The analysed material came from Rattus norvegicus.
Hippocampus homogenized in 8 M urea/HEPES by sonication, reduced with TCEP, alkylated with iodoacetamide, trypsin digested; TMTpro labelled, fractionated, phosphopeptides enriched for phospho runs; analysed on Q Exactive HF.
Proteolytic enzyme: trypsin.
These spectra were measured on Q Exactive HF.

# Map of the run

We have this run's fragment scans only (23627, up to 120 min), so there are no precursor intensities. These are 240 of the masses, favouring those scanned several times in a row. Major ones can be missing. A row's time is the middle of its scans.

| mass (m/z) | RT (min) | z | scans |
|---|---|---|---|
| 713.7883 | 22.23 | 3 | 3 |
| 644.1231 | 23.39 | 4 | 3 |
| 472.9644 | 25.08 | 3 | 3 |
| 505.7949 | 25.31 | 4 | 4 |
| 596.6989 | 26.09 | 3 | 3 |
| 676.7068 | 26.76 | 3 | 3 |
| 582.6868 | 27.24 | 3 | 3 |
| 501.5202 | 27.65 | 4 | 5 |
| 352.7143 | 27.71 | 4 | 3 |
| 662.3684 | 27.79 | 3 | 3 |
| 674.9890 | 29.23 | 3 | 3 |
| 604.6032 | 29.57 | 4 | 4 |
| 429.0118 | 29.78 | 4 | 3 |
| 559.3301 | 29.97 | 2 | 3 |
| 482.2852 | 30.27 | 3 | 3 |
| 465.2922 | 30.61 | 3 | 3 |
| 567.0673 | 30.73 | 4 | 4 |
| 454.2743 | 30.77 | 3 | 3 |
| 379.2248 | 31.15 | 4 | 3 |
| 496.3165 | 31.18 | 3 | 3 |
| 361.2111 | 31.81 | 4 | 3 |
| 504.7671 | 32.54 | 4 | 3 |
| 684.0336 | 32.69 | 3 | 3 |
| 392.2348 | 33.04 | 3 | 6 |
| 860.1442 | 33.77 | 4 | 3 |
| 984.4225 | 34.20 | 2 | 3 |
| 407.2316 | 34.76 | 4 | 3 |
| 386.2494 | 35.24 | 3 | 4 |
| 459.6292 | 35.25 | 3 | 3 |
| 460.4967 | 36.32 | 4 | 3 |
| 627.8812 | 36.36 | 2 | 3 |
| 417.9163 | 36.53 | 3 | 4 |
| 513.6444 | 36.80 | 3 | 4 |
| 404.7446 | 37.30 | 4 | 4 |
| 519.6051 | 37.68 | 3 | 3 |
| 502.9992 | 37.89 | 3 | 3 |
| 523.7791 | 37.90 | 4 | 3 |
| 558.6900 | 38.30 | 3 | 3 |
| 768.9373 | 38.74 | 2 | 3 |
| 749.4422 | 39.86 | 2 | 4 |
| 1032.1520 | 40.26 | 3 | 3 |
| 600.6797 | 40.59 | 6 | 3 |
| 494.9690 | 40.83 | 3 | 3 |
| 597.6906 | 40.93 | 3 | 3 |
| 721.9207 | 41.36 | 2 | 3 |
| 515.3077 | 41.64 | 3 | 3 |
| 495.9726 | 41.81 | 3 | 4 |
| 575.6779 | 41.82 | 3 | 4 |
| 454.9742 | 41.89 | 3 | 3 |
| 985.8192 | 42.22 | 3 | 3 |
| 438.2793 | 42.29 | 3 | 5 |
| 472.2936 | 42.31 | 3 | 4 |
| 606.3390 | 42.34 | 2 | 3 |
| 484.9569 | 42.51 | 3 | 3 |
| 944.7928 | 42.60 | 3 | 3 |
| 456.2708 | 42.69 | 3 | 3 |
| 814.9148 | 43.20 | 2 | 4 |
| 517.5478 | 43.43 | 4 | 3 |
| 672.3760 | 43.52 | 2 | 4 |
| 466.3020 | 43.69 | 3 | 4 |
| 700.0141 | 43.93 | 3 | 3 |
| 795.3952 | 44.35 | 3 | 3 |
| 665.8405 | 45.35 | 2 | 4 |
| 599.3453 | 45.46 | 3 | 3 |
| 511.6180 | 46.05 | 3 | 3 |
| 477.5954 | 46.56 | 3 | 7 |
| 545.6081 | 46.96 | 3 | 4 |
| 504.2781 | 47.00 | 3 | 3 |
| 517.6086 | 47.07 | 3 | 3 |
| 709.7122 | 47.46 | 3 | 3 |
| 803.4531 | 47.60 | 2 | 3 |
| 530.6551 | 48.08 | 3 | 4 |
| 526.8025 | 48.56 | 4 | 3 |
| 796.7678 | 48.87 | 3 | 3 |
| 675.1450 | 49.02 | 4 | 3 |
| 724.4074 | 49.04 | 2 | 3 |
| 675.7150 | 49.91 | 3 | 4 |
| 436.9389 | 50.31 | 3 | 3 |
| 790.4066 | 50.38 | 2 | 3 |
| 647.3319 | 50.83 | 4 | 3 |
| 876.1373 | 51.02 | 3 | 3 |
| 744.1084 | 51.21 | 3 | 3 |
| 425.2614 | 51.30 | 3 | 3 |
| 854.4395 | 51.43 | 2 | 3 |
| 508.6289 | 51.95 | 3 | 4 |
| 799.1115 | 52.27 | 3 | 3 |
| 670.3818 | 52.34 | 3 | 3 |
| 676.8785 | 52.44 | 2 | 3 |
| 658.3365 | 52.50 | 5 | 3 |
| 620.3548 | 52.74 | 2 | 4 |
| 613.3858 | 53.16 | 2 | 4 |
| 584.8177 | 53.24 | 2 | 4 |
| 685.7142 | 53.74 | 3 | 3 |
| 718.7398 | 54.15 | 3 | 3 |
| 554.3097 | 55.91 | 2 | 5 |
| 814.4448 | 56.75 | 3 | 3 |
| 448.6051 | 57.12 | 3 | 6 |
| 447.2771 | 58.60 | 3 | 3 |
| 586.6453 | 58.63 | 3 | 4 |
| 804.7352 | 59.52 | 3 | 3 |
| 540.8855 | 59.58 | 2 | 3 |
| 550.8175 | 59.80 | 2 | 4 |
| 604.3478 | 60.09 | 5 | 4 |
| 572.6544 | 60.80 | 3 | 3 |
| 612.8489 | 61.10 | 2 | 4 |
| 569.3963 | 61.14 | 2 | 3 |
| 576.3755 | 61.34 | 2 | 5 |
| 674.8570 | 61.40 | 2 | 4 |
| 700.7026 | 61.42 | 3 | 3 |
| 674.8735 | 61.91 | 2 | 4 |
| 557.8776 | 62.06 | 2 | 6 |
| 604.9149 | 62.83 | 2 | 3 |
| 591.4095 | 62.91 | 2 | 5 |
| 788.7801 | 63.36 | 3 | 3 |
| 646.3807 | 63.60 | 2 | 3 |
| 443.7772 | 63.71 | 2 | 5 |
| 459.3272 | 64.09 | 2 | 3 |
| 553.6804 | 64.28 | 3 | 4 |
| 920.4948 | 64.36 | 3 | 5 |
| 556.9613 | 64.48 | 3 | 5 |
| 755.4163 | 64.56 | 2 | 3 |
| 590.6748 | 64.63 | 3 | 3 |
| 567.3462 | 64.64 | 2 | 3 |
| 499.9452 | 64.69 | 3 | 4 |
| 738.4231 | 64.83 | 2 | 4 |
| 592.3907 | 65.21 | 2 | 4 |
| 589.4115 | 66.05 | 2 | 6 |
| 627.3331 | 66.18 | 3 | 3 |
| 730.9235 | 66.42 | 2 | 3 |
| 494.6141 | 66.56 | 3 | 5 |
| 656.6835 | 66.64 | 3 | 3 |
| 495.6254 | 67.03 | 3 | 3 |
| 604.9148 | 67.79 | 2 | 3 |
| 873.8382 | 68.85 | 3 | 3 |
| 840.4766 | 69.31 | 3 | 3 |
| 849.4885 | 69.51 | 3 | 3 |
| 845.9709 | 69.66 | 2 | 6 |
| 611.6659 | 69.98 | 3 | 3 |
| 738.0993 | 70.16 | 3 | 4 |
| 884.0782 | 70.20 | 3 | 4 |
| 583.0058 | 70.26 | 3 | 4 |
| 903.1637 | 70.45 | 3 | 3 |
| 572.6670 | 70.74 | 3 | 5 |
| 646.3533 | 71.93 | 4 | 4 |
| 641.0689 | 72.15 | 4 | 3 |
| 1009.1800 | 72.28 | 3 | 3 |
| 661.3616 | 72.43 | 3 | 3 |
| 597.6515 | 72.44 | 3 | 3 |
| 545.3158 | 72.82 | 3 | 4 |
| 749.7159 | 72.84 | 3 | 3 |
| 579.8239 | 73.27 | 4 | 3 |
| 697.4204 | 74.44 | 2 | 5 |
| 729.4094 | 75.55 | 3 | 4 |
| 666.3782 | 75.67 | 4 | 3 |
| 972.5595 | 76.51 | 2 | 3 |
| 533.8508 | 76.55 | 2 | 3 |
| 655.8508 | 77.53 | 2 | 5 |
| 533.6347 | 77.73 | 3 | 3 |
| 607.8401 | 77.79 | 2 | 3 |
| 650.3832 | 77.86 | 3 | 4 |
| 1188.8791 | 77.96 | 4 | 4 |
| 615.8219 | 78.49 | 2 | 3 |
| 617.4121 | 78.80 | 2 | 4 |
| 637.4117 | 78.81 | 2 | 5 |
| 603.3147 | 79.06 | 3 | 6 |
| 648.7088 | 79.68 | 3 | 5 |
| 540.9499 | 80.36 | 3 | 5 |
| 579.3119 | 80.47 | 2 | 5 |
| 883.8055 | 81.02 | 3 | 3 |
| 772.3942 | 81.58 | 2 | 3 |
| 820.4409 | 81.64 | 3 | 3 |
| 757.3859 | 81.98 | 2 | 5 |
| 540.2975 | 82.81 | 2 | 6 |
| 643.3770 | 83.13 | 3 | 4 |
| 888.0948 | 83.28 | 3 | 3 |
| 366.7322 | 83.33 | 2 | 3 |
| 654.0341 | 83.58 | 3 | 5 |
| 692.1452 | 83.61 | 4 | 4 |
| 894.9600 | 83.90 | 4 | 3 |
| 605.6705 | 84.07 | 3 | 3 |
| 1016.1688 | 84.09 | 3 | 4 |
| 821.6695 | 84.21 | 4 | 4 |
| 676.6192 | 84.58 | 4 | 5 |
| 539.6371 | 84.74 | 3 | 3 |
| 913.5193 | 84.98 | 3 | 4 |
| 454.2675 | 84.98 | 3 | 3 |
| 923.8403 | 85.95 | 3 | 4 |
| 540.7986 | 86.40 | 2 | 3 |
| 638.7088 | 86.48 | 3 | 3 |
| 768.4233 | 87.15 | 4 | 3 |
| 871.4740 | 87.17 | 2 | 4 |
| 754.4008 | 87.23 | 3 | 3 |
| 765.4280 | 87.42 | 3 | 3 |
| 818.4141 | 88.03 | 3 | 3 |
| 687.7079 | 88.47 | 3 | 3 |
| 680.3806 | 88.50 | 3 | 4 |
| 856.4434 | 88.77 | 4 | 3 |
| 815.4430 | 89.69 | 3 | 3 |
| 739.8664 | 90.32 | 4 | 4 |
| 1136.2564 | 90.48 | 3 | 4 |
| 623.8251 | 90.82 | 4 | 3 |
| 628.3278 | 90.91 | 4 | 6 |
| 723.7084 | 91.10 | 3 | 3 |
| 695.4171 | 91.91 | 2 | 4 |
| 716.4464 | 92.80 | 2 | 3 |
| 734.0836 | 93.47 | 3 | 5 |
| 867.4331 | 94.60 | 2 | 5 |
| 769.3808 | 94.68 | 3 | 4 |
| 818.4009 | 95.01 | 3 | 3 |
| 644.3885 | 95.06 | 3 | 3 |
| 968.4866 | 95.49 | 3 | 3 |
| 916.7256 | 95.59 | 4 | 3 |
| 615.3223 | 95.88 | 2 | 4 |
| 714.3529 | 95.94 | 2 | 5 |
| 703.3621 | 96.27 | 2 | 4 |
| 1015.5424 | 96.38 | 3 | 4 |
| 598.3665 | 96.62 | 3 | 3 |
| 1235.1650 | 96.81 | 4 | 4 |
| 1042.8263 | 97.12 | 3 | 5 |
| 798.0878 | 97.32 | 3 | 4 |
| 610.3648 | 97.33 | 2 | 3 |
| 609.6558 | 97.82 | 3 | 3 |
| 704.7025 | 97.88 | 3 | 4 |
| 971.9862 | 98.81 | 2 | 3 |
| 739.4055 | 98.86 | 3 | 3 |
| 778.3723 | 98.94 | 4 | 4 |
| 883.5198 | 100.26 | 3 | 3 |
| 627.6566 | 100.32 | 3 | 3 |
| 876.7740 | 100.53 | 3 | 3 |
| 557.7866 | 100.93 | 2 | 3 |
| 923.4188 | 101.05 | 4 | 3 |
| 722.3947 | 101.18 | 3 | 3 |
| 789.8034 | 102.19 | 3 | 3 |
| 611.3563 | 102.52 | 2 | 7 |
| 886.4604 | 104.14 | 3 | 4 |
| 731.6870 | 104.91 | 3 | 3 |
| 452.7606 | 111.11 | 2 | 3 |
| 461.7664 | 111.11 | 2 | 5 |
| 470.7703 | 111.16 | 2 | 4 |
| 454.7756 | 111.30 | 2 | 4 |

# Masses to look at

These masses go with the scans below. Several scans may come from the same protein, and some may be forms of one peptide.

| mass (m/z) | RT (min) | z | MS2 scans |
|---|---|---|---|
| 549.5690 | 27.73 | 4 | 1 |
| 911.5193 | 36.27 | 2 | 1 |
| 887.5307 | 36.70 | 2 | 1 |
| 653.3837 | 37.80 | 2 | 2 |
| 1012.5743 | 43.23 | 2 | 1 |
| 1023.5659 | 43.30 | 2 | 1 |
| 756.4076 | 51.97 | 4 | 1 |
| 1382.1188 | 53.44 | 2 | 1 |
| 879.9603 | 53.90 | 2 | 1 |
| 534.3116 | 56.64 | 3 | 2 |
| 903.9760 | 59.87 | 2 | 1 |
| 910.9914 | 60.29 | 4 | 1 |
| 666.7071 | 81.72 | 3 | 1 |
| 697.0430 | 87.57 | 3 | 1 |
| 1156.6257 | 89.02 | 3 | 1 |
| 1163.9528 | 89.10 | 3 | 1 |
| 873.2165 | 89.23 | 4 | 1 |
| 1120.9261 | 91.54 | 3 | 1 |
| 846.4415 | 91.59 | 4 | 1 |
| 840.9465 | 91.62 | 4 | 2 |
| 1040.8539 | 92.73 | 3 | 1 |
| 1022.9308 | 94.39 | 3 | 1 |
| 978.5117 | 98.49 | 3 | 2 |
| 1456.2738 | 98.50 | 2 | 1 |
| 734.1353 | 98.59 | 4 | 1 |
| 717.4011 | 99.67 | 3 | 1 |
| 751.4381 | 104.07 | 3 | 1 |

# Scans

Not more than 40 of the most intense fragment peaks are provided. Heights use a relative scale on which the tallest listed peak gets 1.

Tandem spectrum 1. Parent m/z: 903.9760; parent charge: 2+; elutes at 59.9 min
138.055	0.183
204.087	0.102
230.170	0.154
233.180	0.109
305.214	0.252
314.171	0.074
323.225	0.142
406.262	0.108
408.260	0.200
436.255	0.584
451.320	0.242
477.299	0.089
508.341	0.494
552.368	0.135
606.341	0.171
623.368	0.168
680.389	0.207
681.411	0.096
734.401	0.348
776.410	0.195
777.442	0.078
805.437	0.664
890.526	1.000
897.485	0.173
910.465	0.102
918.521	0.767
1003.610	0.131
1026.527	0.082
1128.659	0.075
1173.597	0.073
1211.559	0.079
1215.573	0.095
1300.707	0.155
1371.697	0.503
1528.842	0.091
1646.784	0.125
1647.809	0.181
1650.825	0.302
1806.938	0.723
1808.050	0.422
Labelled peaks: 305.21 (whole tag), 408.26 (a1), 436.26 (b1), 451.32 (y1), 552.37 (y2), 681.41 (y3), 897.49 (y5), 910.47 (b5), 1026.53 (y6), 1173.60 (y7), 1371.70 (y9), 1806.94 (parent)
Proposed sequence: (tmtpro)-MPTFESEETK(tmtpro)
ID confidence: 99%

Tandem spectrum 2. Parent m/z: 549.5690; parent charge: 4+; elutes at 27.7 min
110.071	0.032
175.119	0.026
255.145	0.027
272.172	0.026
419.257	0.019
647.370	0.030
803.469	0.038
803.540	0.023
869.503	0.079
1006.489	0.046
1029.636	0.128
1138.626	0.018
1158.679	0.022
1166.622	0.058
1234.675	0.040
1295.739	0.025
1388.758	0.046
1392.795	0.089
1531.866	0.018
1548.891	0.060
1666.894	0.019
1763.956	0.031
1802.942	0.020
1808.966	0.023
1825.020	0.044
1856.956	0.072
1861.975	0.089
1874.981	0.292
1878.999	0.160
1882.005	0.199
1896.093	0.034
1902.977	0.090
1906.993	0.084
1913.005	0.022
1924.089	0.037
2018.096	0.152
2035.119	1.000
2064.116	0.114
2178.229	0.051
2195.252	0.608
Labelled peaks: 110.07 (Imm-H), 175.12 (y1), 255.15 (y2-NH3), 272.17 (y2), 419.26 (b1), 647.37 (b3), 803.47 (b4), 803.54 (y4), 1029.64 (y6), 1138.63 (a7), 1158.68 (y7), 1166.62 (b7), 1295.74 (y8), 1392.80 (y9), 1531.87 (y10-NH3), 1548.89 (y10), 1825.02 (b10), 1896.09 (a11), 1924.09 (b11), 2195.25 (parent)
Proposed sequence: (tmtpro)-NLDRPHEPEK(tmtpro)VPR
ID confidence: 99%

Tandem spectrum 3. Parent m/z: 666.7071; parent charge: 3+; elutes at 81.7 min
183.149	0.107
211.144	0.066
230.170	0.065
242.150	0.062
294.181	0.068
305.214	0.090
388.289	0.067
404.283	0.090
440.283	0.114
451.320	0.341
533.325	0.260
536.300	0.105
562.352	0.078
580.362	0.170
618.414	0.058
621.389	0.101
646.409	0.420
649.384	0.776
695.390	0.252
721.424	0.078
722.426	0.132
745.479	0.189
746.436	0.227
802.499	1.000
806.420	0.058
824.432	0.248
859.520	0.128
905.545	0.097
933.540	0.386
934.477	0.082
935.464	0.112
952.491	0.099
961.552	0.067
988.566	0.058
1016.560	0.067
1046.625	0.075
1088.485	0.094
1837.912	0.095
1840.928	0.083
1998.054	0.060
Labelled peaks: 242.15 (int LQ), 305.21 (whole tag), 404.28 (b1), 451.32 (y1), 533.33 (b2), 562.35 (y2-H2O), 580.36 (y2), 618.41 (a3), 646.41 (b3), 695.39 (y3), 745.48 (b4), 802.50 (b5), 806.42 (y4-H2O), 824.43 (y4), 905.55 (a6), 933.54 (b6), 934.48 (y5-H2O), 935.46 (y5-NH3), 952.49 (y5), 1046.63 (b7)
Proposed sequence: (tmtpro)-VEIVGMLQEDEK(tmtpro)
ID confidence: 99%

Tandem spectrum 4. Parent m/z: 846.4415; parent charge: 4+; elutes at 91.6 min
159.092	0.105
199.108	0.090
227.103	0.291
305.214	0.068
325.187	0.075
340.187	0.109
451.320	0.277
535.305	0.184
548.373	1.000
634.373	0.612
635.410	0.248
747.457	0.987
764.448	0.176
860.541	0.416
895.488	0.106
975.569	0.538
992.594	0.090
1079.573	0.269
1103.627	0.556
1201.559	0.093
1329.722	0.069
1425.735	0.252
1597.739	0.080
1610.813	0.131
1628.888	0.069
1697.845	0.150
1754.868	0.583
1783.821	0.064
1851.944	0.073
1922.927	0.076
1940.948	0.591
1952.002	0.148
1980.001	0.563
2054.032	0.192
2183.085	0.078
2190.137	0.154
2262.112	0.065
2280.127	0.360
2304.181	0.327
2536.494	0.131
Labelled peaks: none made
Proposed sequence: not identified

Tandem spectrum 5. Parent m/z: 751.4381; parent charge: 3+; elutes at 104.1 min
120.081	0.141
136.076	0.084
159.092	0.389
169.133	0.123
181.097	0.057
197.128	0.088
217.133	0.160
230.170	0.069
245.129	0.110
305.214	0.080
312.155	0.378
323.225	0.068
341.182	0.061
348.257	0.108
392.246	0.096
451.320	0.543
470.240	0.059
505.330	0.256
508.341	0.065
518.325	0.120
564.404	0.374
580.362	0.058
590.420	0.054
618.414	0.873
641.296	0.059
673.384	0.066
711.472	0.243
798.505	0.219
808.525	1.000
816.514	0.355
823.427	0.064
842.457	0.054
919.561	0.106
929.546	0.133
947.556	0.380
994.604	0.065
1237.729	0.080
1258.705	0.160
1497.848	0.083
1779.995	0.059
Labelled peaks: 120.08 (Imm-F), 159.09 (Imm-W), 169.13 (int PV-CO), 197.13 (int PV), 217.13 (int PF-CO), 245.13 (int PF), 305.21 (whole tag), 312.16 (int PVD), 392.25 (b1), 451.32 (y1), 505.33 (b2), 564.40 (y2), 590.42 (a3), 618.41 (b3), 641.30 (int PTMPVD), 711.47 (y3), 798.51 (b5-H2O), 808.53 (y4), 816.51 (b5), 919.56 (a6), 929.55 (b6-H2O), 947.56 (b6), 994.60 (y5), 1258.71 (b9)
Proposed sequence: (tmtpro)-SLLPTMPVDWPFLK(tmtpro)
ID confidence: 99%

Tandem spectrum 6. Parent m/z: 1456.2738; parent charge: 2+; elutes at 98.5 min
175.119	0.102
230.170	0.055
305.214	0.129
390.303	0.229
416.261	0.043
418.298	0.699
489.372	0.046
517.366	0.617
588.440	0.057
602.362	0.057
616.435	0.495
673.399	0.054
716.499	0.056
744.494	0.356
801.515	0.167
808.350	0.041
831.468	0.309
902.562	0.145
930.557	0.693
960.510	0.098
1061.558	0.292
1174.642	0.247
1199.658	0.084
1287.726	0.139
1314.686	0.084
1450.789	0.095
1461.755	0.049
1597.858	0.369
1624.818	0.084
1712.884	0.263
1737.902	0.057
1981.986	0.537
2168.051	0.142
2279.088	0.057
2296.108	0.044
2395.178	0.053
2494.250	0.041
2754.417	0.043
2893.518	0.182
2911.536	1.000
Labelled peaks: 175.12 (y1), 305.21 (whole tag), 390.30 (a1), 416.26 (y3), 418.30 (b1), 489.37 (a2), 517.37 (b2), 588.44 (a3), 602.36 (y5), 616.44 (b3), 673.40 (y6), 716.50 (a4), 744.49 (b4), 801.52 (b5), 831.47 (y8), 902.56 (a6), 930.56 (b6), 960.51 (y9), 1061.56 (y10), 1174.64 (y11), 1199.66 (b9), 1287.73 (y12), 1314.69 (b10), 1450.79 (y13), 1461.76 (b11), 1597.86 (y14), 1624.82 (b12), 1712.88 (y15), 1737.90 (b13), 1981.99 (y18), 2168.05 (y20), 2279.09 (y21-NH3), 2296.11 (y21), 2395.18 (y22), 2494.25 (y23), 2911.54 (parent)
Proposed sequence: (tmtpro)-IVVQGEPGDDFYIITEGTASVLQR
ID confidence: 99%

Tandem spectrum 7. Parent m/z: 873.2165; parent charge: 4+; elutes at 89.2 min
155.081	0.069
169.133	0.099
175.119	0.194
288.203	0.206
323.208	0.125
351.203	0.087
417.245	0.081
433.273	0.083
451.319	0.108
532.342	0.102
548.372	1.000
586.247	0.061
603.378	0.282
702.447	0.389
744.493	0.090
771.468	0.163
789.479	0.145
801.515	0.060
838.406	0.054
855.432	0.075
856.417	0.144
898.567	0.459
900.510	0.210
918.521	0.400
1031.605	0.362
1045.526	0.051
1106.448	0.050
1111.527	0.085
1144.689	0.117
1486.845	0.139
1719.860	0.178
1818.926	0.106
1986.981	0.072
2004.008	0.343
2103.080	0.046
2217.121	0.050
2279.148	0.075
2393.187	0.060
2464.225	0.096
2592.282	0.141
Labelled peaks: 155.08 (int PG), 351.20 (int PGPV), 433.27 (b1), 451.32 (y1), 532.34 (b2), 548.37 (y2), 603.38 (b3), 702.45 (b4), 744.49 (y4), 771.47 (b5-H2O), 789.48 (b5), 801.52 (y5), 898.57 (y6), 900.51 (b6-H2O), 918.52 (b6), 1031.61 (b7), 1144.69 (b8), 1486.85 (b11), 1719.86 (y14), 1818.93 (y15), 1986.98 (y17-NH3), 2004.01 (y17), 2103.08 (y18), 2217.12 (y19), 2279.15 (b18), 2393.19 (b20), 2464.23 (b21), 2592.28 (b22)
Proposed sequence: (tmtpro)-QVAVSELLENVGQVNEQDGGAQPGPVPK(tmtpro) with a sodium ion in place of a proton (+21.982 Da) (unlocalised)
ID confidence: 90%

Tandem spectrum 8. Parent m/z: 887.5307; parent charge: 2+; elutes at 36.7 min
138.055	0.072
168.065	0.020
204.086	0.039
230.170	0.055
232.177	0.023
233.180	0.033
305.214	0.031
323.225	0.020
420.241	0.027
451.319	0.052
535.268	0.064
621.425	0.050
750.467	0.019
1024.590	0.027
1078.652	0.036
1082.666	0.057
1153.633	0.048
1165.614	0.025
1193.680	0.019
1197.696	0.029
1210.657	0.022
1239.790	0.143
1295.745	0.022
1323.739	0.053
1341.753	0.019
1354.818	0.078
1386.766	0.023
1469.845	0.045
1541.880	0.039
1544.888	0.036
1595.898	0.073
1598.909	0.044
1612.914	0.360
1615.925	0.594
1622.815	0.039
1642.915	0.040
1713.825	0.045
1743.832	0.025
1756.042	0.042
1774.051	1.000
Labelled peaks: 305.21 (whole tag), 420.24 (b1), 451.32 (y1), 535.27 (b2), 621.43 (y3), 750.47 (y4), 1024.59 (b4), 1153.63 (b5), 1210.66 (b6), 1239.79 (y6), 1295.75 (a7), 1323.74 (b7), 1354.82 (y7), 1774.05 (parent)
Proposed sequence: (tmtpro)-DDGK(tmtpro)EGLK(tmtpro)
ID confidence: 99%

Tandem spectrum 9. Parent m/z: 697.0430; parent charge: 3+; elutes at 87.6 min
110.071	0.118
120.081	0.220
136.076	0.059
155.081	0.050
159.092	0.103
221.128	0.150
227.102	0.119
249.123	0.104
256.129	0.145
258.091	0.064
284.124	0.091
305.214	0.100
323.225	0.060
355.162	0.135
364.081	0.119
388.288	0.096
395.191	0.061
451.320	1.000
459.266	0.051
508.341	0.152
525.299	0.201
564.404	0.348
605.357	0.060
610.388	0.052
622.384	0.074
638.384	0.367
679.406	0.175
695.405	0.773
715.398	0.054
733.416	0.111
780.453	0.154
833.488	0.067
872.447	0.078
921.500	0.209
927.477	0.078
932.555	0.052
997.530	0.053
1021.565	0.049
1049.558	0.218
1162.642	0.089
Labelled peaks: 136.08 (Imm-Y), 155.08 (int GP), 227.10 (int PE), 284.12 (int GPE), 305.21 (whole tag), 355.16 (int PEQ), 364.08 (int PDC(triox)), 451.32 (y1), 525.30 (b2), 564.40 (y2), 610.39 (a3), 638.38 (b3), 695.41 (b4), 715.40 (y3), 921.50 (b6), 927.48 (y5), 1021.57 (a7), 1049.56 (b7), 1162.64 (b8)
Proposed sequence: (tmtpro)-GYLGPEQLPDC(triox)LK(tmtpro)
ID confidence: 90%

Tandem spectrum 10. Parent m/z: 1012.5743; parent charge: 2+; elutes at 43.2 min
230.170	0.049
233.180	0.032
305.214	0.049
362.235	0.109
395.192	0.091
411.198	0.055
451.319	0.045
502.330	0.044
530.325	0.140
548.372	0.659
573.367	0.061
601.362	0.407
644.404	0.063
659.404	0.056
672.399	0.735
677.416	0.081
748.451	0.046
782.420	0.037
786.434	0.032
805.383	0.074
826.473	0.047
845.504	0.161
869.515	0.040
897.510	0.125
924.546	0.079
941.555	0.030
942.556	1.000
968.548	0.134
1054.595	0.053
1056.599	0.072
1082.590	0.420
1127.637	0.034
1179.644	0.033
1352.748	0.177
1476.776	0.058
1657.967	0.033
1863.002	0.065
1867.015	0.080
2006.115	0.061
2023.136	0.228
Labelled peaks: 305.21 (whole tag), 362.24 (b1), 395.19 (int PPAE), 411.20 (int PGAAN), 451.32 (y1), 502.33 (a3), 530.33 (b3), 548.37 (y2), 573.37 (a4), 601.36 (b4), 644.40 (a5), 659.40 (y3-H2O), 672.40 (b5), 677.42 (y3), 748.45 (y4), 826.47 (b7), 845.50 (y5), 869.52 (a8), 897.51 (b8), 924.55 (y6-H2O), 942.56 (y6), 968.55 (b9), 1054.60 (a10), 1056.60 (y7), 1082.59 (b10), 1127.64 (y8), 1179.64 (b11), 1352.75 (y11), 1476.78 (b14)
Proposed sequence: (tmtpro)-GPAAAPGAANPPAEPK(tmtpro)
ID confidence: 99%

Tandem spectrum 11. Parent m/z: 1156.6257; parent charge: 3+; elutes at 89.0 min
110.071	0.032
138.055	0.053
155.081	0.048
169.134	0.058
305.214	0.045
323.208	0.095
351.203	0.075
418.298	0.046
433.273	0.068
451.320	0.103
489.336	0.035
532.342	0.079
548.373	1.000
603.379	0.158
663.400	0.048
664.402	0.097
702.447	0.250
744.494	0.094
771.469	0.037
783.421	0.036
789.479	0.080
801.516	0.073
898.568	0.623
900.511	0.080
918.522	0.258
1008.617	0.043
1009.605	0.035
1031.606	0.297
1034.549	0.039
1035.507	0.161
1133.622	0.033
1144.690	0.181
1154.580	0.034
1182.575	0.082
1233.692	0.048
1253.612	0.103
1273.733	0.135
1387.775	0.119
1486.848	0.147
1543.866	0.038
Against scan 7, the neutral mass is about 21.98 Da lighter. The peaks in common include that scan's b7, b8, b11, y1, y2, y4, y5 and y6.
Labelled peaks: 155.08 (int PG), 305.21 (whole tag), 351.20 (int PGPV), 433.27 (b1), 451.32 (y1), 532.34 (b2), 548.37 (y2), 603.38 (b3), 702.45 (b4), 744.49 (y4), 771.47 (b5-H2O), 783.42 (y13-H2O++), 789.48 (b5), 801.52 (y5), 898.57 (y6), 900.51 (b6-H2O), 918.52 (b6), 1009.61 (y7-NH3), 1031.61 (b7), 1144.69 (b8), 1273.73 (b9), 1387.78 (b10), 1486.85 (b11), 1543.87 (b12)
Proposed sequence: (tmtpro)-QVAVSELLENVGQVNEQDGGAQPGPVPK(tmtpro)
ID confidence: 99%

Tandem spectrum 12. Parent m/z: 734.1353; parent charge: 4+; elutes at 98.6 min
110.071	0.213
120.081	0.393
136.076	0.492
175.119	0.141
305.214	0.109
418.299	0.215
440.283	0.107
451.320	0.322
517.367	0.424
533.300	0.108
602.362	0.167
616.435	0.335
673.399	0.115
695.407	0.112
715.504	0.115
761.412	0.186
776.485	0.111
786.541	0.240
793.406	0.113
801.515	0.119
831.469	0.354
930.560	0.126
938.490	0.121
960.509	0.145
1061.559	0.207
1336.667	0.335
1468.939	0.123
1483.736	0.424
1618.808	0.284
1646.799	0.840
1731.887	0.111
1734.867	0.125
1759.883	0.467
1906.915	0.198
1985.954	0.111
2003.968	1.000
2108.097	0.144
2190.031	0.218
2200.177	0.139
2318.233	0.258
Compared with scan 6, the neutral mass is about 21.98 Da heavier. The peaks in common include that scan's b5, b6, y1, y5, y6, y8, y9 and y10. Shifted by that mass: scan 6's b10 to 1336.67, b11 to 1483.74, b12 to 1646.80, b13 to 1759.88, y15 to 1734.87.
Labelled peaks: 120.08 (Imm-F), 136.08 (Imm-Y), 175.12 (y1), 305.21 (whole tag), 418.30 (b1), 517.37 (b2), 602.36 (y5), 616.44 (b3), 673.40 (y6), 801.52 (b5), 831.47 (y8), 930.56 (b6), 960.51 (y9), 1061.56 (y10), 1336.67 (b10), 1483.74 (b11), 1618.81 (a12), 1646.80 (b12), 1731.89 (a13), 1734.87 (y15), 1759.88 (b13), 1906.92 (y17), 1985.95 (y18-H2O), 2003.97 (y18), 2190.03 (y20)
Proposed sequence: (tmtpro)-IVVQGEPGDDFYIITEGTASVLQR and a sodium ion in place of a proton (+21.982 Da), position not fixed by the fragments
ID confidence: 90%

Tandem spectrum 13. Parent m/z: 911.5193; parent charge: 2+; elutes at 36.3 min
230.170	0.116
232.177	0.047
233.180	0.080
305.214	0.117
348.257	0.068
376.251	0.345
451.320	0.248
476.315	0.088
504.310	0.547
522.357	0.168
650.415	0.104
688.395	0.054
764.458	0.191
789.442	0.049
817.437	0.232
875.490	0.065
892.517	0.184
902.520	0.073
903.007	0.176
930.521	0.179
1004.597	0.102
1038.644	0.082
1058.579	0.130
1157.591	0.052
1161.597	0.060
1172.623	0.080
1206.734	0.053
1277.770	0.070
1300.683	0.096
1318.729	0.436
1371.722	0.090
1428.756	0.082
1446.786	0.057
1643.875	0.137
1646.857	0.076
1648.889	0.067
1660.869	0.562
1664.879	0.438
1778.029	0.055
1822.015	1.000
Labelled peaks: 305.21 (whole tag), 348.26 (a1), 376.25 (b1), 451.32 (y1), 476.32 (a2), 504.31 (b2), 522.36 (y2), 650.42 (y3), 688.40 (b4), 764.46 (y4), 789.44 (a5), 817.44 (b5), 875.49 (y5-NH3), 892.52 (y5), 902.52 (parent-H2O++), 903.01 (parent-NH3++), 930.52 (b6), 1058.58 (b7), 1172.62 (b8), 1300.68 (b9), 1318.73 (y9), 1371.72 (b10), 1446.79 (y10)
Proposed sequence: (tmtpro)-AQPSEIQNQAK(tmtpro)
ID confidence: 99%

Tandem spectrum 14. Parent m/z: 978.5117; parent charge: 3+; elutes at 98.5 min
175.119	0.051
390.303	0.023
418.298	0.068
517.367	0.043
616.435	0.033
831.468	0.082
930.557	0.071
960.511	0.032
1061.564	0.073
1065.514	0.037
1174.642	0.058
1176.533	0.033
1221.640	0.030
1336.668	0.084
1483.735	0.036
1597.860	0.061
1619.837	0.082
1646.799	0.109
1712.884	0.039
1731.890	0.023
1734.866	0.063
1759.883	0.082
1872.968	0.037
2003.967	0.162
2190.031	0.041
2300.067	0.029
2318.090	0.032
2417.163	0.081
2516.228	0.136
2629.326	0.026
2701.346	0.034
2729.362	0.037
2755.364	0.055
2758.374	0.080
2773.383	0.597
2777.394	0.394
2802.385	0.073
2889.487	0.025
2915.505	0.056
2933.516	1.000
Same neutral mass as scan 12, in a different charge state and at about the same time. A modification may sit on another residue here, which would move the fragments between the two sites. The peaks in common include that scan's b12, b13, y1, y8, y9, y10, y18 and y20.
Labelled peaks: 175.12 (y1), 390.30 (a1), 418.30 (b1), 517.37 (b2), 616.44 (b3), 831.47 (y8), 930.56 (b6), 960.51 (y9), 1061.56 (y10), 1174.64 (y11), 1221.64 (b9), 1336.67 (b10), 1483.74 (b11), 1597.86 (y14), 1646.80 (b12), 1712.88 (y15), 1731.89 (a13), 1759.88 (b13), 1872.97 (b14), 2003.97 (y18), 2190.03 (y20), 2300.07 (y21-H2O), 2318.09 (y21), 2417.16 (y22), 2516.23 (y23), 2933.52 (parent)
Proposed sequence: (tmtpro)-IVVQGEPGDDFYIITEGTASVLQR + a sodium ion in place of a proton (+21.982 Da) (site open)
ID confidence: 90%

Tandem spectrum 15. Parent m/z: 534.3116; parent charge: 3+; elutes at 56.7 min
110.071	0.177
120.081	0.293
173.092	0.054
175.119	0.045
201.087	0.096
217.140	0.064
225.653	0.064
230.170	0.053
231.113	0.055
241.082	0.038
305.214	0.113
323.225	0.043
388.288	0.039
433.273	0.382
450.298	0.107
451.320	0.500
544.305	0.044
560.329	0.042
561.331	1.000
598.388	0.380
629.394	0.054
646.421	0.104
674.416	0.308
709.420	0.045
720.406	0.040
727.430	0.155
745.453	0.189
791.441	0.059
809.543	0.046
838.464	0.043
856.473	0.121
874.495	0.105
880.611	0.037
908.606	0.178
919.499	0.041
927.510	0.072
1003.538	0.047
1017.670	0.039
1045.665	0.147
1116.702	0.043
Labelled peaks: 120.08 (Imm-F), 173.09 (int AE-CO), 201.09 (int AE), 305.21 (whole tag), 433.27 (b1), 451.32 (y1), 544.31 (b2-NH3), 561.33 (b2), 598.39 (y2), 646.42 (a3), 674.42 (b3), 709.42 (y3-H2O), 727.43 (y3), 745.45 (b4), 838.46 (y4-H2O), 856.47 (y4), 874.50 (b5), 927.51 (y5), 1003.54 (b6)
Proposed sequence: (tmtpro)-QQIAEEFK(tmtpro)
ID confidence: 99%

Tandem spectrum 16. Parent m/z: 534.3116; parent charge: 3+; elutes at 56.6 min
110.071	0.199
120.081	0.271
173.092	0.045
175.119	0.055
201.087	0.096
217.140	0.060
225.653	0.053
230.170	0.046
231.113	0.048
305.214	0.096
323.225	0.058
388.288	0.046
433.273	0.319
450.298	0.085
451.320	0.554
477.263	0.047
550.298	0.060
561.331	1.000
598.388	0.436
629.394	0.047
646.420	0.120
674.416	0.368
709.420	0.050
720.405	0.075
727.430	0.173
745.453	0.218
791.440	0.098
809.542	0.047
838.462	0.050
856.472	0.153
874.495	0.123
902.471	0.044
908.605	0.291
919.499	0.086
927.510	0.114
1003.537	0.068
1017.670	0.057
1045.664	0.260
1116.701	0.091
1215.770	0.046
The same precursor as scan 15 and at about the same time. The peaks in common include that scan's b4, b5, b6, y1, y2, y3, y4 and y5.
Labelled peaks: 120.08 (Imm-F), 173.09 (int AE-CO), 201.09 (int AE), 305.21 (whole tag), 433.27 (b1), 451.32 (y1), 561.33 (b2), 598.39 (y2), 646.42 (a3), 674.42 (b3), 709.42 (y3-H2O), 727.43 (y3), 745.45 (b4), 838.46 (y4-H2O), 856.47 (y4), 874.50 (b5), 927.51 (y5), 1003.54 (b6)
Proposed sequence: (tmtpro)-QQIAEEFK(tmtpro)
ID confidence: 99%

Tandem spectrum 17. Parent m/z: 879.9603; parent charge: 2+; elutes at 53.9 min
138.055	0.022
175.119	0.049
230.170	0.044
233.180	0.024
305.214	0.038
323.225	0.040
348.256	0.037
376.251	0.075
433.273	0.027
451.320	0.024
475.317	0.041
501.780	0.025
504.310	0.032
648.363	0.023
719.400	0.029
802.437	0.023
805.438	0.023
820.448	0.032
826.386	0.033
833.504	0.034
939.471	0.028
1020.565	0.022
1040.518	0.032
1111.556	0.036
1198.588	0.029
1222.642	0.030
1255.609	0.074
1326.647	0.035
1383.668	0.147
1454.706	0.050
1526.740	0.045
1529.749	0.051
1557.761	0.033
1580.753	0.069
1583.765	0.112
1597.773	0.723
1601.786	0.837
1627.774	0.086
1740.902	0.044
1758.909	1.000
Labelled peaks: 175.12 (y1), 305.21 (whole tag), 348.26 (a1), 376.25 (b1), 433.27 (b2), 504.31 (b3), 648.36 (b5), 719.40 (b6), 802.44 (b7-H2O), 820.45 (b7), 826.39 (y8), 939.47 (y9), 1020.57 (b9), 1040.52 (y10), 1111.56 (y11), 1198.59 (y12), 1222.64 (b11), 1255.61 (y13), 1326.65 (y14), 1383.67 (y15), 1758.91 (parent)
Proposed sequence: (tmtpro)-AGAGSATLSMAYAGAR
ID confidence: 99%

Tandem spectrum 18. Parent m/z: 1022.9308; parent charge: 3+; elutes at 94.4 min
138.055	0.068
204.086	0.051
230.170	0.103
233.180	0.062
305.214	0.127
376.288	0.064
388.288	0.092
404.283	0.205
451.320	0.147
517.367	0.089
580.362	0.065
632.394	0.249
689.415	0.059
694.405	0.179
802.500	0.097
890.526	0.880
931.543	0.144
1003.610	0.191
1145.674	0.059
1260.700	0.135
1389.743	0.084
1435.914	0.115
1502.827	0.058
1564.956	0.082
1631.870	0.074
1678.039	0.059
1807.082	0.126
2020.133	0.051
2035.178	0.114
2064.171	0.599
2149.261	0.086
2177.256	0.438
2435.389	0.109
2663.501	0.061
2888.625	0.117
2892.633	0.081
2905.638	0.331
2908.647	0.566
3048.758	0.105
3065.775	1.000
Labelled peaks: 305.21 (whole tag), 376.29 (a1), 404.28 (b1), 451.32 (y1), 517.37 (b2), 580.36 (y2), 632.39 (b3), 689.42 (b4), 694.41 (y3), 802.50 (b5), 890.53 (y5), 931.54 (b6), 1003.61 (y6), 1145.67 (b8), 1260.70 (b9), 1389.74 (b10), 1435.91 (y7), 1502.83 (b11), 1564.96 (y8), 1631.87 (b12), 1678.04 (y9), 1807.08 (y10), 2035.18 (y12), 2064.17 (b13), 2149.26 (a14), 2177.26 (b14), 2435.39 (y16), 2663.50 (y18)
Proposed sequence: (tmtpro)-VIDGLETLDELEK(tmtpro)LPVNEK(tmtpro)
ID confidence: 99%

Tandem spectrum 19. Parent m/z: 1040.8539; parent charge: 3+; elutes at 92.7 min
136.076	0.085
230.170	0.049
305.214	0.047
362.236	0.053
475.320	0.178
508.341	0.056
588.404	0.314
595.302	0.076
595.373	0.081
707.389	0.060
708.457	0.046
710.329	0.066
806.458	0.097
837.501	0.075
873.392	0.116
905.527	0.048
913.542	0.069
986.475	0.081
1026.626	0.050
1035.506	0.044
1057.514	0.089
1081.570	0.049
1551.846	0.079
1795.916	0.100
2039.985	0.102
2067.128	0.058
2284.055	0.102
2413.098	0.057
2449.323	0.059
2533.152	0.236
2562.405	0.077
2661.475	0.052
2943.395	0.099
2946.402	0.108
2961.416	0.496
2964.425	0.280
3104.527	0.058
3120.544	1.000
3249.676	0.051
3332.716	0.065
Labelled peaks: 305.21 (whole tag), 362.24 (b1), 475.32 (b2), 508.34 (y2), 588.40 (b3), 595.37 (y3), 708.46 (y4), 837.50 (y5), 913.54 (b6), 1026.63 (b7), 1081.57 (y7), 1551.85 (b11), 1795.92 (b13), 2039.99 (b15), 2284.06 (b17), 2413.10 (b18), 2533.15 (y19), 3120.54 (parent)
Proposed sequence: (tmtpro)-GIIPNNLFLQDEDEDEDELSGK(tmtpro) and a sodium ion in place of a proton (+21.982 Da), position not fixed by the fragments
ID confidence: 90%

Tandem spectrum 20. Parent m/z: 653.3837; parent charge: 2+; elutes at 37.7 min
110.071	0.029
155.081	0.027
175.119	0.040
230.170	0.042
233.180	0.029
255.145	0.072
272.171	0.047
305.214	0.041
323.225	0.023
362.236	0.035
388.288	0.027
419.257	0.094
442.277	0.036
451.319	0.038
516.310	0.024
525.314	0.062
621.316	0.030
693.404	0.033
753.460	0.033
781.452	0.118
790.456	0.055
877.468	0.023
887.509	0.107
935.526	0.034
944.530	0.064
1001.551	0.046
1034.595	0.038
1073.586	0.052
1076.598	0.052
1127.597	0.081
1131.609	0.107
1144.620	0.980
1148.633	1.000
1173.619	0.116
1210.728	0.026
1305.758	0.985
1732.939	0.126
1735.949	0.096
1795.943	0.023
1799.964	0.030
Labelled peaks: 175.12 (y1), 255.15 (y2-NH3), 272.17 (y2), 305.21 (whole tag), 362.24 (b1), 419.26 (b2), 516.31 (b3), 525.31 (y5), 693.40 (y7), 753.46 (a6), 781.45 (b6), 790.46 (y8), 887.51 (y9), 935.53 (b8), 944.53 (y10), 1034.60 (b9), 1305.76 (parent)
Proposed sequence: (tmtpro)-GGPPPAPGVPR
ID confidence: 99%

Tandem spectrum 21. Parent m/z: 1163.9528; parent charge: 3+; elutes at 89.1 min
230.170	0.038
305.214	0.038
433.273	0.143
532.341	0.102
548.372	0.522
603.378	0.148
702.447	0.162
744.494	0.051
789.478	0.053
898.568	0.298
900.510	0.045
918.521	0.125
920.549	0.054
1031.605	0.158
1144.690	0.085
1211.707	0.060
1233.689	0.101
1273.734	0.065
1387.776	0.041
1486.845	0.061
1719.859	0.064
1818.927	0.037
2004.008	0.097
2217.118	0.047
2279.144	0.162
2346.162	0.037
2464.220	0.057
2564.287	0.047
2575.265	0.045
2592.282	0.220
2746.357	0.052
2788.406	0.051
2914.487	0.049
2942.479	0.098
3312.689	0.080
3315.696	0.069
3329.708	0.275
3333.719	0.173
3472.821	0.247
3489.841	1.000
The same neutral mass as scan 7, at another charge and at about the same time. A modification may sit on another residue here, which would move the fragments between the two sites. Recurring here: that scan's b22, y2, y4, y6, y14, y15, y17 and y19.
Labelled peaks: 305.21 (whole tag), 433.27 (b1), 532.34 (b2), 548.37 (y2), 603.38 (b3), 702.45 (b4), 744.49 (y4), 789.48 (b5), 898.57 (y6), 900.51 (b6-H2O), 918.52 (b6), 1031.61 (b7), 1144.69 (b8), 1211.71 (y10), 1273.73 (b9), 1387.78 (b10), 1486.85 (b11), 1719.86 (y14), 1818.93 (y15), 2004.01 (y17), 2217.12 (y19), 2279.14 (b18), 2346.16 (y20), 2464.22 (b21), 2564.29 (a22), 2575.27 (b22-NH3), 2592.28 (b22), 2746.36 (b24), 2788.41 (y24), 2914.49 (a26), 2942.48 (b26), 3489.84 (parent)
Proposed sequence: (tmtpro)-QVAVSELLENVGQVNEQDGGAQPGPVPK(tmtpro) + a sodium ion in place of a proton (+21.982 Da) (site open)
ID confidence: 90%

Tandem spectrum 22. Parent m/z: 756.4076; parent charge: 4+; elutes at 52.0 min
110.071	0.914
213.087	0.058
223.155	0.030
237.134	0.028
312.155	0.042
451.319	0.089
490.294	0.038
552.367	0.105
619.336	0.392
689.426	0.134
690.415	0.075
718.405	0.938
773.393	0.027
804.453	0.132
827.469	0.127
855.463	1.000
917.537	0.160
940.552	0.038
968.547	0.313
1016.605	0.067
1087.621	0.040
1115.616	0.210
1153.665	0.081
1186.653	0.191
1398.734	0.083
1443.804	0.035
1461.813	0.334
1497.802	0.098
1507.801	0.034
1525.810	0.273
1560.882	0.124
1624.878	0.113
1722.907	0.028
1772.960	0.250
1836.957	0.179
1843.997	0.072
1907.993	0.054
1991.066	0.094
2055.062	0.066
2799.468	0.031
Labelled peaks: 110.07 (Imm-H), 213.09 (int PD), 237.13 (int VH), 312.16 (int PDV), 451.32 (y1), 490.29 (b3), 552.37 (y2), 619.34 (b4), 689.43 (y3), 718.41 (b5), 804.45 (y4), 827.47 (a6), 855.46 (b6), 917.54 (y5), 940.55 (a7), 968.55 (b7), 1016.61 (y6), 1087.62 (a8), 1115.62 (b8), 1153.67 (y7), 1186.65 (b9), 1398.73 (b11), 1461.81 (y10-CH4SO), 1497.80 (b12), 1507.80 (y10-H2O), 1525.81 (y10), 1560.88 (y11-CH4SO), 1624.88 (y11), 1722.91 (b14), 1772.96 (y13-CH4SO), 1836.96 (y13), 1844.00 (y14-CH4SO), 1907.99 (y14), 1991.07 (y15-CH4SO), 2055.06 (y15)
Proposed sequence: (tmtpro)-GGAEVHIFAPDVPQM(ox)HVIDHTK(tmtpro)
ID confidence: 99%

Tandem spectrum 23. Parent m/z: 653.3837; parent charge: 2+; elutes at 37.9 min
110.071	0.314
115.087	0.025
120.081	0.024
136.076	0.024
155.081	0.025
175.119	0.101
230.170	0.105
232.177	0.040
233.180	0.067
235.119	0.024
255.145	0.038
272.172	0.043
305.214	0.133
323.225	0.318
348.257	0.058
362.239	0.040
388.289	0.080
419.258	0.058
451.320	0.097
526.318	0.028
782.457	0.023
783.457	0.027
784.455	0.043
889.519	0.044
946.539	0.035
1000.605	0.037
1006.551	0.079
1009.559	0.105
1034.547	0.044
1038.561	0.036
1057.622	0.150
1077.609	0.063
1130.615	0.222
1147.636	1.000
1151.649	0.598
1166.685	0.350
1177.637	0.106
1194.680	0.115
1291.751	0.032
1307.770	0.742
Same precursor as scan 20 and at about the same time. The peaks in common include scan 20's b1, b2, y1 and y2.
Labelled peaks: 175.12 (y1), 255.15 (y2-NH3), 272.17 (y2), 305.21 (whole tag), 362.24 (b1), 419.26 (b2)
Proposed sequence: (tmtpro)-GGPPPAPGVPR
ID confidence: 90%

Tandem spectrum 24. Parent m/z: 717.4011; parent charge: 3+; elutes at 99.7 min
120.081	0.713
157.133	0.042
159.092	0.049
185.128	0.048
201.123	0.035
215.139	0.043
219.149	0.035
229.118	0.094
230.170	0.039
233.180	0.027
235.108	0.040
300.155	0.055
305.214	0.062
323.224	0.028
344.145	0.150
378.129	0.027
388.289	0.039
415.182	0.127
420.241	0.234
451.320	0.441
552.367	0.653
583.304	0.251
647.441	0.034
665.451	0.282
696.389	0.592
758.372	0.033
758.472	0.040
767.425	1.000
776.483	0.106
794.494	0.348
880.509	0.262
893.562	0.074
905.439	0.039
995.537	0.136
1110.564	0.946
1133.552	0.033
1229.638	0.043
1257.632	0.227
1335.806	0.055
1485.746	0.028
Labelled peaks: 120.08 (Imm-F), 157.13 (int IA-CO), 185.13 (int IA), 201.12 (int LD-CO), 215.14 (int LT), 229.12 (int LD), 300.16 (int ALD), 305.21 (whole tag), 344.15 (int LDD), 378.13 (int DDF), 415.18 (int ALDD), 420.24 (b1), 451.32 (y1), 552.37 (y2), 583.30 (b2), 647.44 (y3-H2O), 665.45 (y3), 696.39 (b3), 767.43 (b4), 776.48 (y4-H2O), 794.49 (y4), 880.51 (b5), 893.56 (y5), 995.54 (b6), 1110.56 (b7), 1229.64 (a8), 1257.63 (b8), 1485.75 (b10)
Proposed sequence: (tmtpro)-N(deam)YIALDDFVELTK(tmtpro)
ID confidence: 99%

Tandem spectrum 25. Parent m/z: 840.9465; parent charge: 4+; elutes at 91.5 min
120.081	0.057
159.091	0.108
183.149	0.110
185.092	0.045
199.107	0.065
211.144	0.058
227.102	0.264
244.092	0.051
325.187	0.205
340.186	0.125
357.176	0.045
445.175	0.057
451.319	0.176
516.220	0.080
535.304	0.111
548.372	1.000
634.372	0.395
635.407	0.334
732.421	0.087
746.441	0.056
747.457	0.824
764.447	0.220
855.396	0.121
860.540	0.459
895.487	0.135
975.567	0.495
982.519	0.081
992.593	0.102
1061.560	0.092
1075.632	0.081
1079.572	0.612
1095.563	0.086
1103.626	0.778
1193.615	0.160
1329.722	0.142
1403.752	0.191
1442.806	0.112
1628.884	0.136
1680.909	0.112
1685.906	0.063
Labelled peaks: 159.09 (Imm-W), 183.15 (int PI-CO), 185.09 (int PS), 199.11 (int PE-CO), 211.14 (int PI), 227.10 (int PE), 244.09 (int DQ), 325.19 (int PIN), 340.19 (int PEI), 357.18 (int LDQ), 445.18 (int PSME), 451.32 (y1), 535.30 (b2), 548.37 (y2), 634.37 (b3), 635.41 (y3), 746.44 (y4-H2O), 747.46 (b4), 764.45 (y4), 860.54 (b5), 895.49 (y5), 975.57 (b6), 982.52 (y6), 1061.56 (y7-H2O), 1075.63 (a7), 1079.57 (y7), 1103.63 (b7), 1193.62 (y8), 1329.72 (b9), 1403.75 (y10), 1442.81 (b10), 1628.88 (b11), 1685.91 (b12)
Proposed sequence: (tmtpro)-TEVLLDQPEIWGSGQPINPSMESPK(tmtpro)
ID confidence: 99%

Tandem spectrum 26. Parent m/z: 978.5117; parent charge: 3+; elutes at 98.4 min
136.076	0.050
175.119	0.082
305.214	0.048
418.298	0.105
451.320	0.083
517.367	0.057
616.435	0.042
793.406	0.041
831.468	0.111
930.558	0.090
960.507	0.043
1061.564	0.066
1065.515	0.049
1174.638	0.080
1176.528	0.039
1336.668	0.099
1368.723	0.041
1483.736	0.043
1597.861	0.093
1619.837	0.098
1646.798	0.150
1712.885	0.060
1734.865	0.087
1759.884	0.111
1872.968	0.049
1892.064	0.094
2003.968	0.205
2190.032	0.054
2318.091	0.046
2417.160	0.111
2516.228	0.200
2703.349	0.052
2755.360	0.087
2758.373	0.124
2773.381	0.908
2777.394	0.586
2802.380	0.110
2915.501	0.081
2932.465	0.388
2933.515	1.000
Same precursor as scan 14 and at about the same time. Recurring here: that scan's y11, y14, y15, y18, y20, y21, y22 and y23.
Labelled peaks: 136.08 (Imm-Y), 175.12 (y1), 305.21 (whole tag), 418.30 (b1), 517.37 (b2), 616.44 (b3), 831.47 (y8), 930.56 (b6), 960.51 (y9), 1061.56 (y10), 1174.64 (y11), 1336.67 (b10), 1483.74 (b11), 1597.86 (y14), 1646.80 (b12), 1712.89 (y15), 1759.88 (b13), 1872.97 (b14), 2003.97 (y18), 2190.03 (y20), 2318.09 (y21), 2417.16 (y22), 2516.23 (y23), 2933.52 (parent)
Proposed sequence: (tmtpro)-IVVQGEPGDDFYIITEGTASVLQR with a sodium ion in place of a proton (+21.982 Da); the site is not settled
ID confidence: 90%

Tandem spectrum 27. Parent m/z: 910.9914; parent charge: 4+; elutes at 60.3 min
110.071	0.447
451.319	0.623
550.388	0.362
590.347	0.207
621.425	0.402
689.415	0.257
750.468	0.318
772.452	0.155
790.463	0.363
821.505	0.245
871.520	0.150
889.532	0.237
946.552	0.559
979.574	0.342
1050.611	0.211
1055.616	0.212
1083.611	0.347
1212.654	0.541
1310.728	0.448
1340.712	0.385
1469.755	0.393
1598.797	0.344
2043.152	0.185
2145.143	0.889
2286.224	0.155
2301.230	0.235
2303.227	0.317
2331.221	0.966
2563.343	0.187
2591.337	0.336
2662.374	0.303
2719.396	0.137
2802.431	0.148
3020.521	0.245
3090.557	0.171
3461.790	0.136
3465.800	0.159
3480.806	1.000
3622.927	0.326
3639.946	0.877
Labelled peaks: 110.07 (Imm-H), 451.32 (y1), 550.39 (y2), 590.35 (b3), 621.43 (y3), 689.42 (b4), 750.47 (y4), 772.45 (b5-H2O), 790.46 (b5), 821.51 (y5), 871.52 (b6-H2O), 889.53 (b6), 946.55 (b7), 979.57 (y7), 1050.61 (y8), 1055.62 (a8), 1083.61 (b8), 1212.65 (b9), 1310.73 (y10), 1340.71 (b10), 1469.76 (b11), 1598.80 (b12), 2043.15 (y14), 2145.14 (b15), 2301.23 (y16), 2303.23 (a16), 2331.22 (b16), 2563.34 (a18), 2591.34 (b18), 2662.37 (b19), 2719.40 (b20), 2802.43 (b21-H2O), 3020.52 (b23)
Proposed sequence: (tmtpro)-GVEVTVGHEQEEGGK(tmtpro)WPYAGTAEAVK(tmtpro)
ID confidence: 99%

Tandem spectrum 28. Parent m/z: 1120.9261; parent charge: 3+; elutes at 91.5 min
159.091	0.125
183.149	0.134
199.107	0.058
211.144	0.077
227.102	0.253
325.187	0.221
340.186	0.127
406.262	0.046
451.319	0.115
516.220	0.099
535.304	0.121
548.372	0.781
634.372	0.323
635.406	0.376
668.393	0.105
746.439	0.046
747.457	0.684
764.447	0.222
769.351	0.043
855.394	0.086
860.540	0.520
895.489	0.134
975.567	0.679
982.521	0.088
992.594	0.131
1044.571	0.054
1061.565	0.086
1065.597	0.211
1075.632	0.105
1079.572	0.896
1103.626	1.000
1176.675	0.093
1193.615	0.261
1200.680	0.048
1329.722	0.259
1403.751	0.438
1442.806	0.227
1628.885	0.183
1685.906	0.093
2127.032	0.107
The same neutral mass as scan 25, in a different charge state and at about the same time. Shared peaks include that scan's y2, y3, y4, y5, y6, y7, y8 and y10.
Labelled peaks: 159.09 (Imm-W), 183.15 (int PI-CO), 199.11 (int PE-CO), 211.14 (int PI), 227.10 (int PE), 325.19 (int PIN), 340.19 (int PEI), 406.26 (b1), 451.32 (y1), 535.30 (b2), 548.37 (y2), 634.37 (b3), 635.41 (y3), 746.44 (y4-H2O), 747.46 (b4), 764.45 (y4), 860.54 (b5), 895.49 (y5), 975.57 (b6), 982.52 (y6), 1061.57 (y7-H2O), 1075.63 (a7), 1079.57 (y7), 1103.63 (b7), 1193.62 (y8), 1200.68 (b8), 1329.72 (b9), 1403.75 (y10), 1442.81 (b10), 1628.89 (b11), 1685.91 (b12)
Proposed sequence: (tmtpro)-TEVLLDQPEIWGSGQPINPSMESPK(tmtpro)
ID confidence: 99%

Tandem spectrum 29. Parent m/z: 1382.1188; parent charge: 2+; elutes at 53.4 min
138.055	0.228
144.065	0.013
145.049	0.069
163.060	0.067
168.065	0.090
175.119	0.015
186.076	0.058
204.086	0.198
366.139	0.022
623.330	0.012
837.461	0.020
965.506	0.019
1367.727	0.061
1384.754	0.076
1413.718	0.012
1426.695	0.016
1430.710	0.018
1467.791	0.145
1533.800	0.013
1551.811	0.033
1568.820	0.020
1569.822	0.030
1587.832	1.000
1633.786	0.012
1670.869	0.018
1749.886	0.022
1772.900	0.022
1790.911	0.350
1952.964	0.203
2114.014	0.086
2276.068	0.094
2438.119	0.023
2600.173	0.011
Labelled peaks: 138.06 (ox HexNAc fragment), 144.07 (ox HexNAc fragment), 168.07 (ox HexNAc-2H2O), 175.12 (y1), 186.08 (ox HexNAc-H2O), 204.09 (ox HexNAc), 366.14 (ox HexHexNAc), 623.33 (y4), 837.46 (y6), 1384.75 (Y0), 1587.83 (Y1), 1790.91 (Y2), 1952.96 (Y3)
Proposed sequence: (tmtpro)-N(HexNAc2Hex6)ETIWYVR
ID confidence: 90%

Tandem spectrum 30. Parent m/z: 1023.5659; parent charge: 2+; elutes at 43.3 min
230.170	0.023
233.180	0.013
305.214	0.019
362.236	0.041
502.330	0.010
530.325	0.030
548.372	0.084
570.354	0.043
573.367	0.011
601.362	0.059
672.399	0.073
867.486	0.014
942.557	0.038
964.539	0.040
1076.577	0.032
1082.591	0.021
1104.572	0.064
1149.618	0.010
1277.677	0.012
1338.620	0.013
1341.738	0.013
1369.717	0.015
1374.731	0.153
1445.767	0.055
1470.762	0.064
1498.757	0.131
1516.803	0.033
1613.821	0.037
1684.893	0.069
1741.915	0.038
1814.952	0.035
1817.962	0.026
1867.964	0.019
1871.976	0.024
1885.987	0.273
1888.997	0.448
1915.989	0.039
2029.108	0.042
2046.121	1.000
Relative to scan 10, this peptide measures about 21.98 Da heavier. Shared peaks include scan 10's b1, b3, b4, b5, b10 and y2. Shifted by that mass: scan 10's b14 to 1498.76, y5 to 867.49, y6 to 964.54, y8 to 1149.62, y11 to 1374.73.
Labelled peaks: 305.21 (whole tag), 362.24 (b1), 502.33 (a3), 530.33 (b3), 548.37 (y2), 573.37 (a4), 601.36 (b4), 672.40 (b5), 867.49 (y5), 964.54 (y6), 1082.59 (b10), 1149.62 (y8), 1277.68 (y10), 1374.73 (y11), 1445.77 (y12), 1470.76 (a14), 1498.76 (b14), 1516.80 (y13), 1684.89 (y15), 2046.12 (parent)
Proposed sequence: (tmtpro)-GPAAAPGAANPPAEPK(tmtpro) plus a sodium ion in place of a proton (+21.982 Da), site not determined
ID confidence: 90%

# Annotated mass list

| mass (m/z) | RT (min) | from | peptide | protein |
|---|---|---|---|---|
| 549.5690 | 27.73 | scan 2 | (tmtpro)-NLDRPHEPEK(tmtpro)VPR | Wasf1 |
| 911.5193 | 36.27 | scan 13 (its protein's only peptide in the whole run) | (tmtpro)-AQPSEIQNQAK(tmtpro) | Apoa2 (rests on one peptide) |
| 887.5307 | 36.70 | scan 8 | (tmtpro)-DDGK(tmtpro)EGLK(tmtpro) | Wasf1 |
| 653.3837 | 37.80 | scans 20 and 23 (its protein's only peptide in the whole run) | (tmtpro)-GGPPPAPGVPR | Rem2 (rests on one peptide) |
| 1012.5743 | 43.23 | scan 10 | (tmtpro)-GPAAAPGAANPPAEPK(tmtpro) | Ubqln2 |
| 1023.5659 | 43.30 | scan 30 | (tmtpro)-GPAAAPGAANPPAEPK(tmtpro) with a sodium ion in place of a proton (+21.982 Da) (unlocalised) | Ubqln2 |
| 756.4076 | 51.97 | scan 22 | (tmtpro)-GGAEVHIFAPDVPQM(ox)HVIDHTK(tmtpro) | ES1 protein homolog, mitochondrial (P56571) |
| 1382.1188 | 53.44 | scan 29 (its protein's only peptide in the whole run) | (tmtpro)-N(HexNAc2Hex6)ETIWYVR | Atp6v0e2 (rests on one peptide) |
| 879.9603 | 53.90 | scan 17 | (tmtpro)-AGAGSATLSMAYAGAR | Mdh2 |
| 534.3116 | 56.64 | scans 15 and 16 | (tmtpro)-QQIAEEFK(tmtpro) | Anxa5 |
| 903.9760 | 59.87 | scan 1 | (tmtpro)-MPTFESEETK(tmtpro) | Strn3 (or a close relative) |
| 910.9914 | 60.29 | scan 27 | (tmtpro)-GVEVTVGHEQEEGGK(tmtpro)WPYAGTAEAVK(tmtpro) | ES1 protein homolog, mitochondrial (P56571) |
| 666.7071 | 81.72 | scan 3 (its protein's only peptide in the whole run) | (tmtpro)-VEIVGMLQEDEK(tmtpro) | Ppp4r3a (rests on one peptide) |
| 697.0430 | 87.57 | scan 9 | (tmtpro)-GYLGPEQLPDC(triox)LK(tmtpro) | Mdh2 |
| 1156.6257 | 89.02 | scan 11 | (tmtpro)-QVAVSELLENVGQVNEQDGGAQPGPVPK(tmtpro) | Wfs1 |
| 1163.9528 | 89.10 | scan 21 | (tmtpro)-QVAVSELLENVGQVNEQDGGAQPGPVPK(tmtpro), carrying a sodium ion in place of a proton (+21.982 Da) at an undetermined site | Wfs1 |
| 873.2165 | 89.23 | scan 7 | (tmtpro)-QVAVSELLENVGQVNEQDGGAQPGPVPK(tmtpro) plus a sodium ion in place of a proton (+21.982 Da), site not determined | Wfs1 |
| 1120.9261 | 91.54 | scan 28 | (tmtpro)-TEVLLDQPEIWGSGQPINPSMESPK(tmtpro) | Sgip1 |
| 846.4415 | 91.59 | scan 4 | unknown | - |
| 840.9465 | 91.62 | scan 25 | (tmtpro)-TEVLLDQPEIWGSGQPINPSMESPK(tmtpro) | Sgip1 |
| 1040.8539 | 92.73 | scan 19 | (tmtpro)-GIIPNNLFLQDEDEDEDELSGK(tmtpro), carrying a sodium ion in place of a proton (+21.982 Da) at an undetermined site | Wfs1 |
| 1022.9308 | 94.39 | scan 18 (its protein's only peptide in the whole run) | (tmtpro)-VIDGLETLDELEK(tmtpro)LPVNEK(tmtpro) | Ppil3 (rests on one peptide) |
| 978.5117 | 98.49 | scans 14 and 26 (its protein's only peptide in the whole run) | (tmtpro)-IVVQGEPGDDFYIITEGTASVLQR and a sodium ion in place of a proton (+21.982 Da), position not fixed by the fragments | Prkar1b (rests on one peptide) |
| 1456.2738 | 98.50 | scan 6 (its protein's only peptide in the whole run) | (tmtpro)-IVVQGEPGDDFYIITEGTASVLQR | Prkar1b (rests on one peptide) |
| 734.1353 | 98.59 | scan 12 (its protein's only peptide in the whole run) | (tmtpro)-IVVQGEPGDDFYIITEGTASVLQR + a sodium ion in place of a proton (+21.982 Da) (site open) | Prkar1b (rests on one peptide) |
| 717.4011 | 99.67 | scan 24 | (tmtpro)-N(deam)YIALDDFVELTK(tmtpro) | Wfs1 |
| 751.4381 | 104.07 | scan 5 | (tmtpro)-SLLPTMPVDWPFLK(tmtpro) | Wfs1 |

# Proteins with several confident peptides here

- Scans 2 and 8: 2 peptides of Actin-binding protein WASF1 (Wasf1, Q5BJU7). These scans cover residues 142-149 and 183-195 of its 559 residues.
- Scans 5, 7, 11, 19, 21 and 24: 4 peptides of Wolframin ER transmembrane glycoprotein (Wfs1, E9PT53). These scans cover residues 248-275, 294-306, 311-332 and 524-537 of its 943 residues.
- Scans 9 and 17: 2 peptides of Malate dehydrogenase, mitochondrial (Mdh2, P04636). These scans cover residues 79-91 and 242-257 of its 338 residues.
- Scans 22 and 27: 2 peptides of ES1 protein homolog, mitochondrial (P56571). These scans cover residues 71-92 and 187-212 of its 266 residues.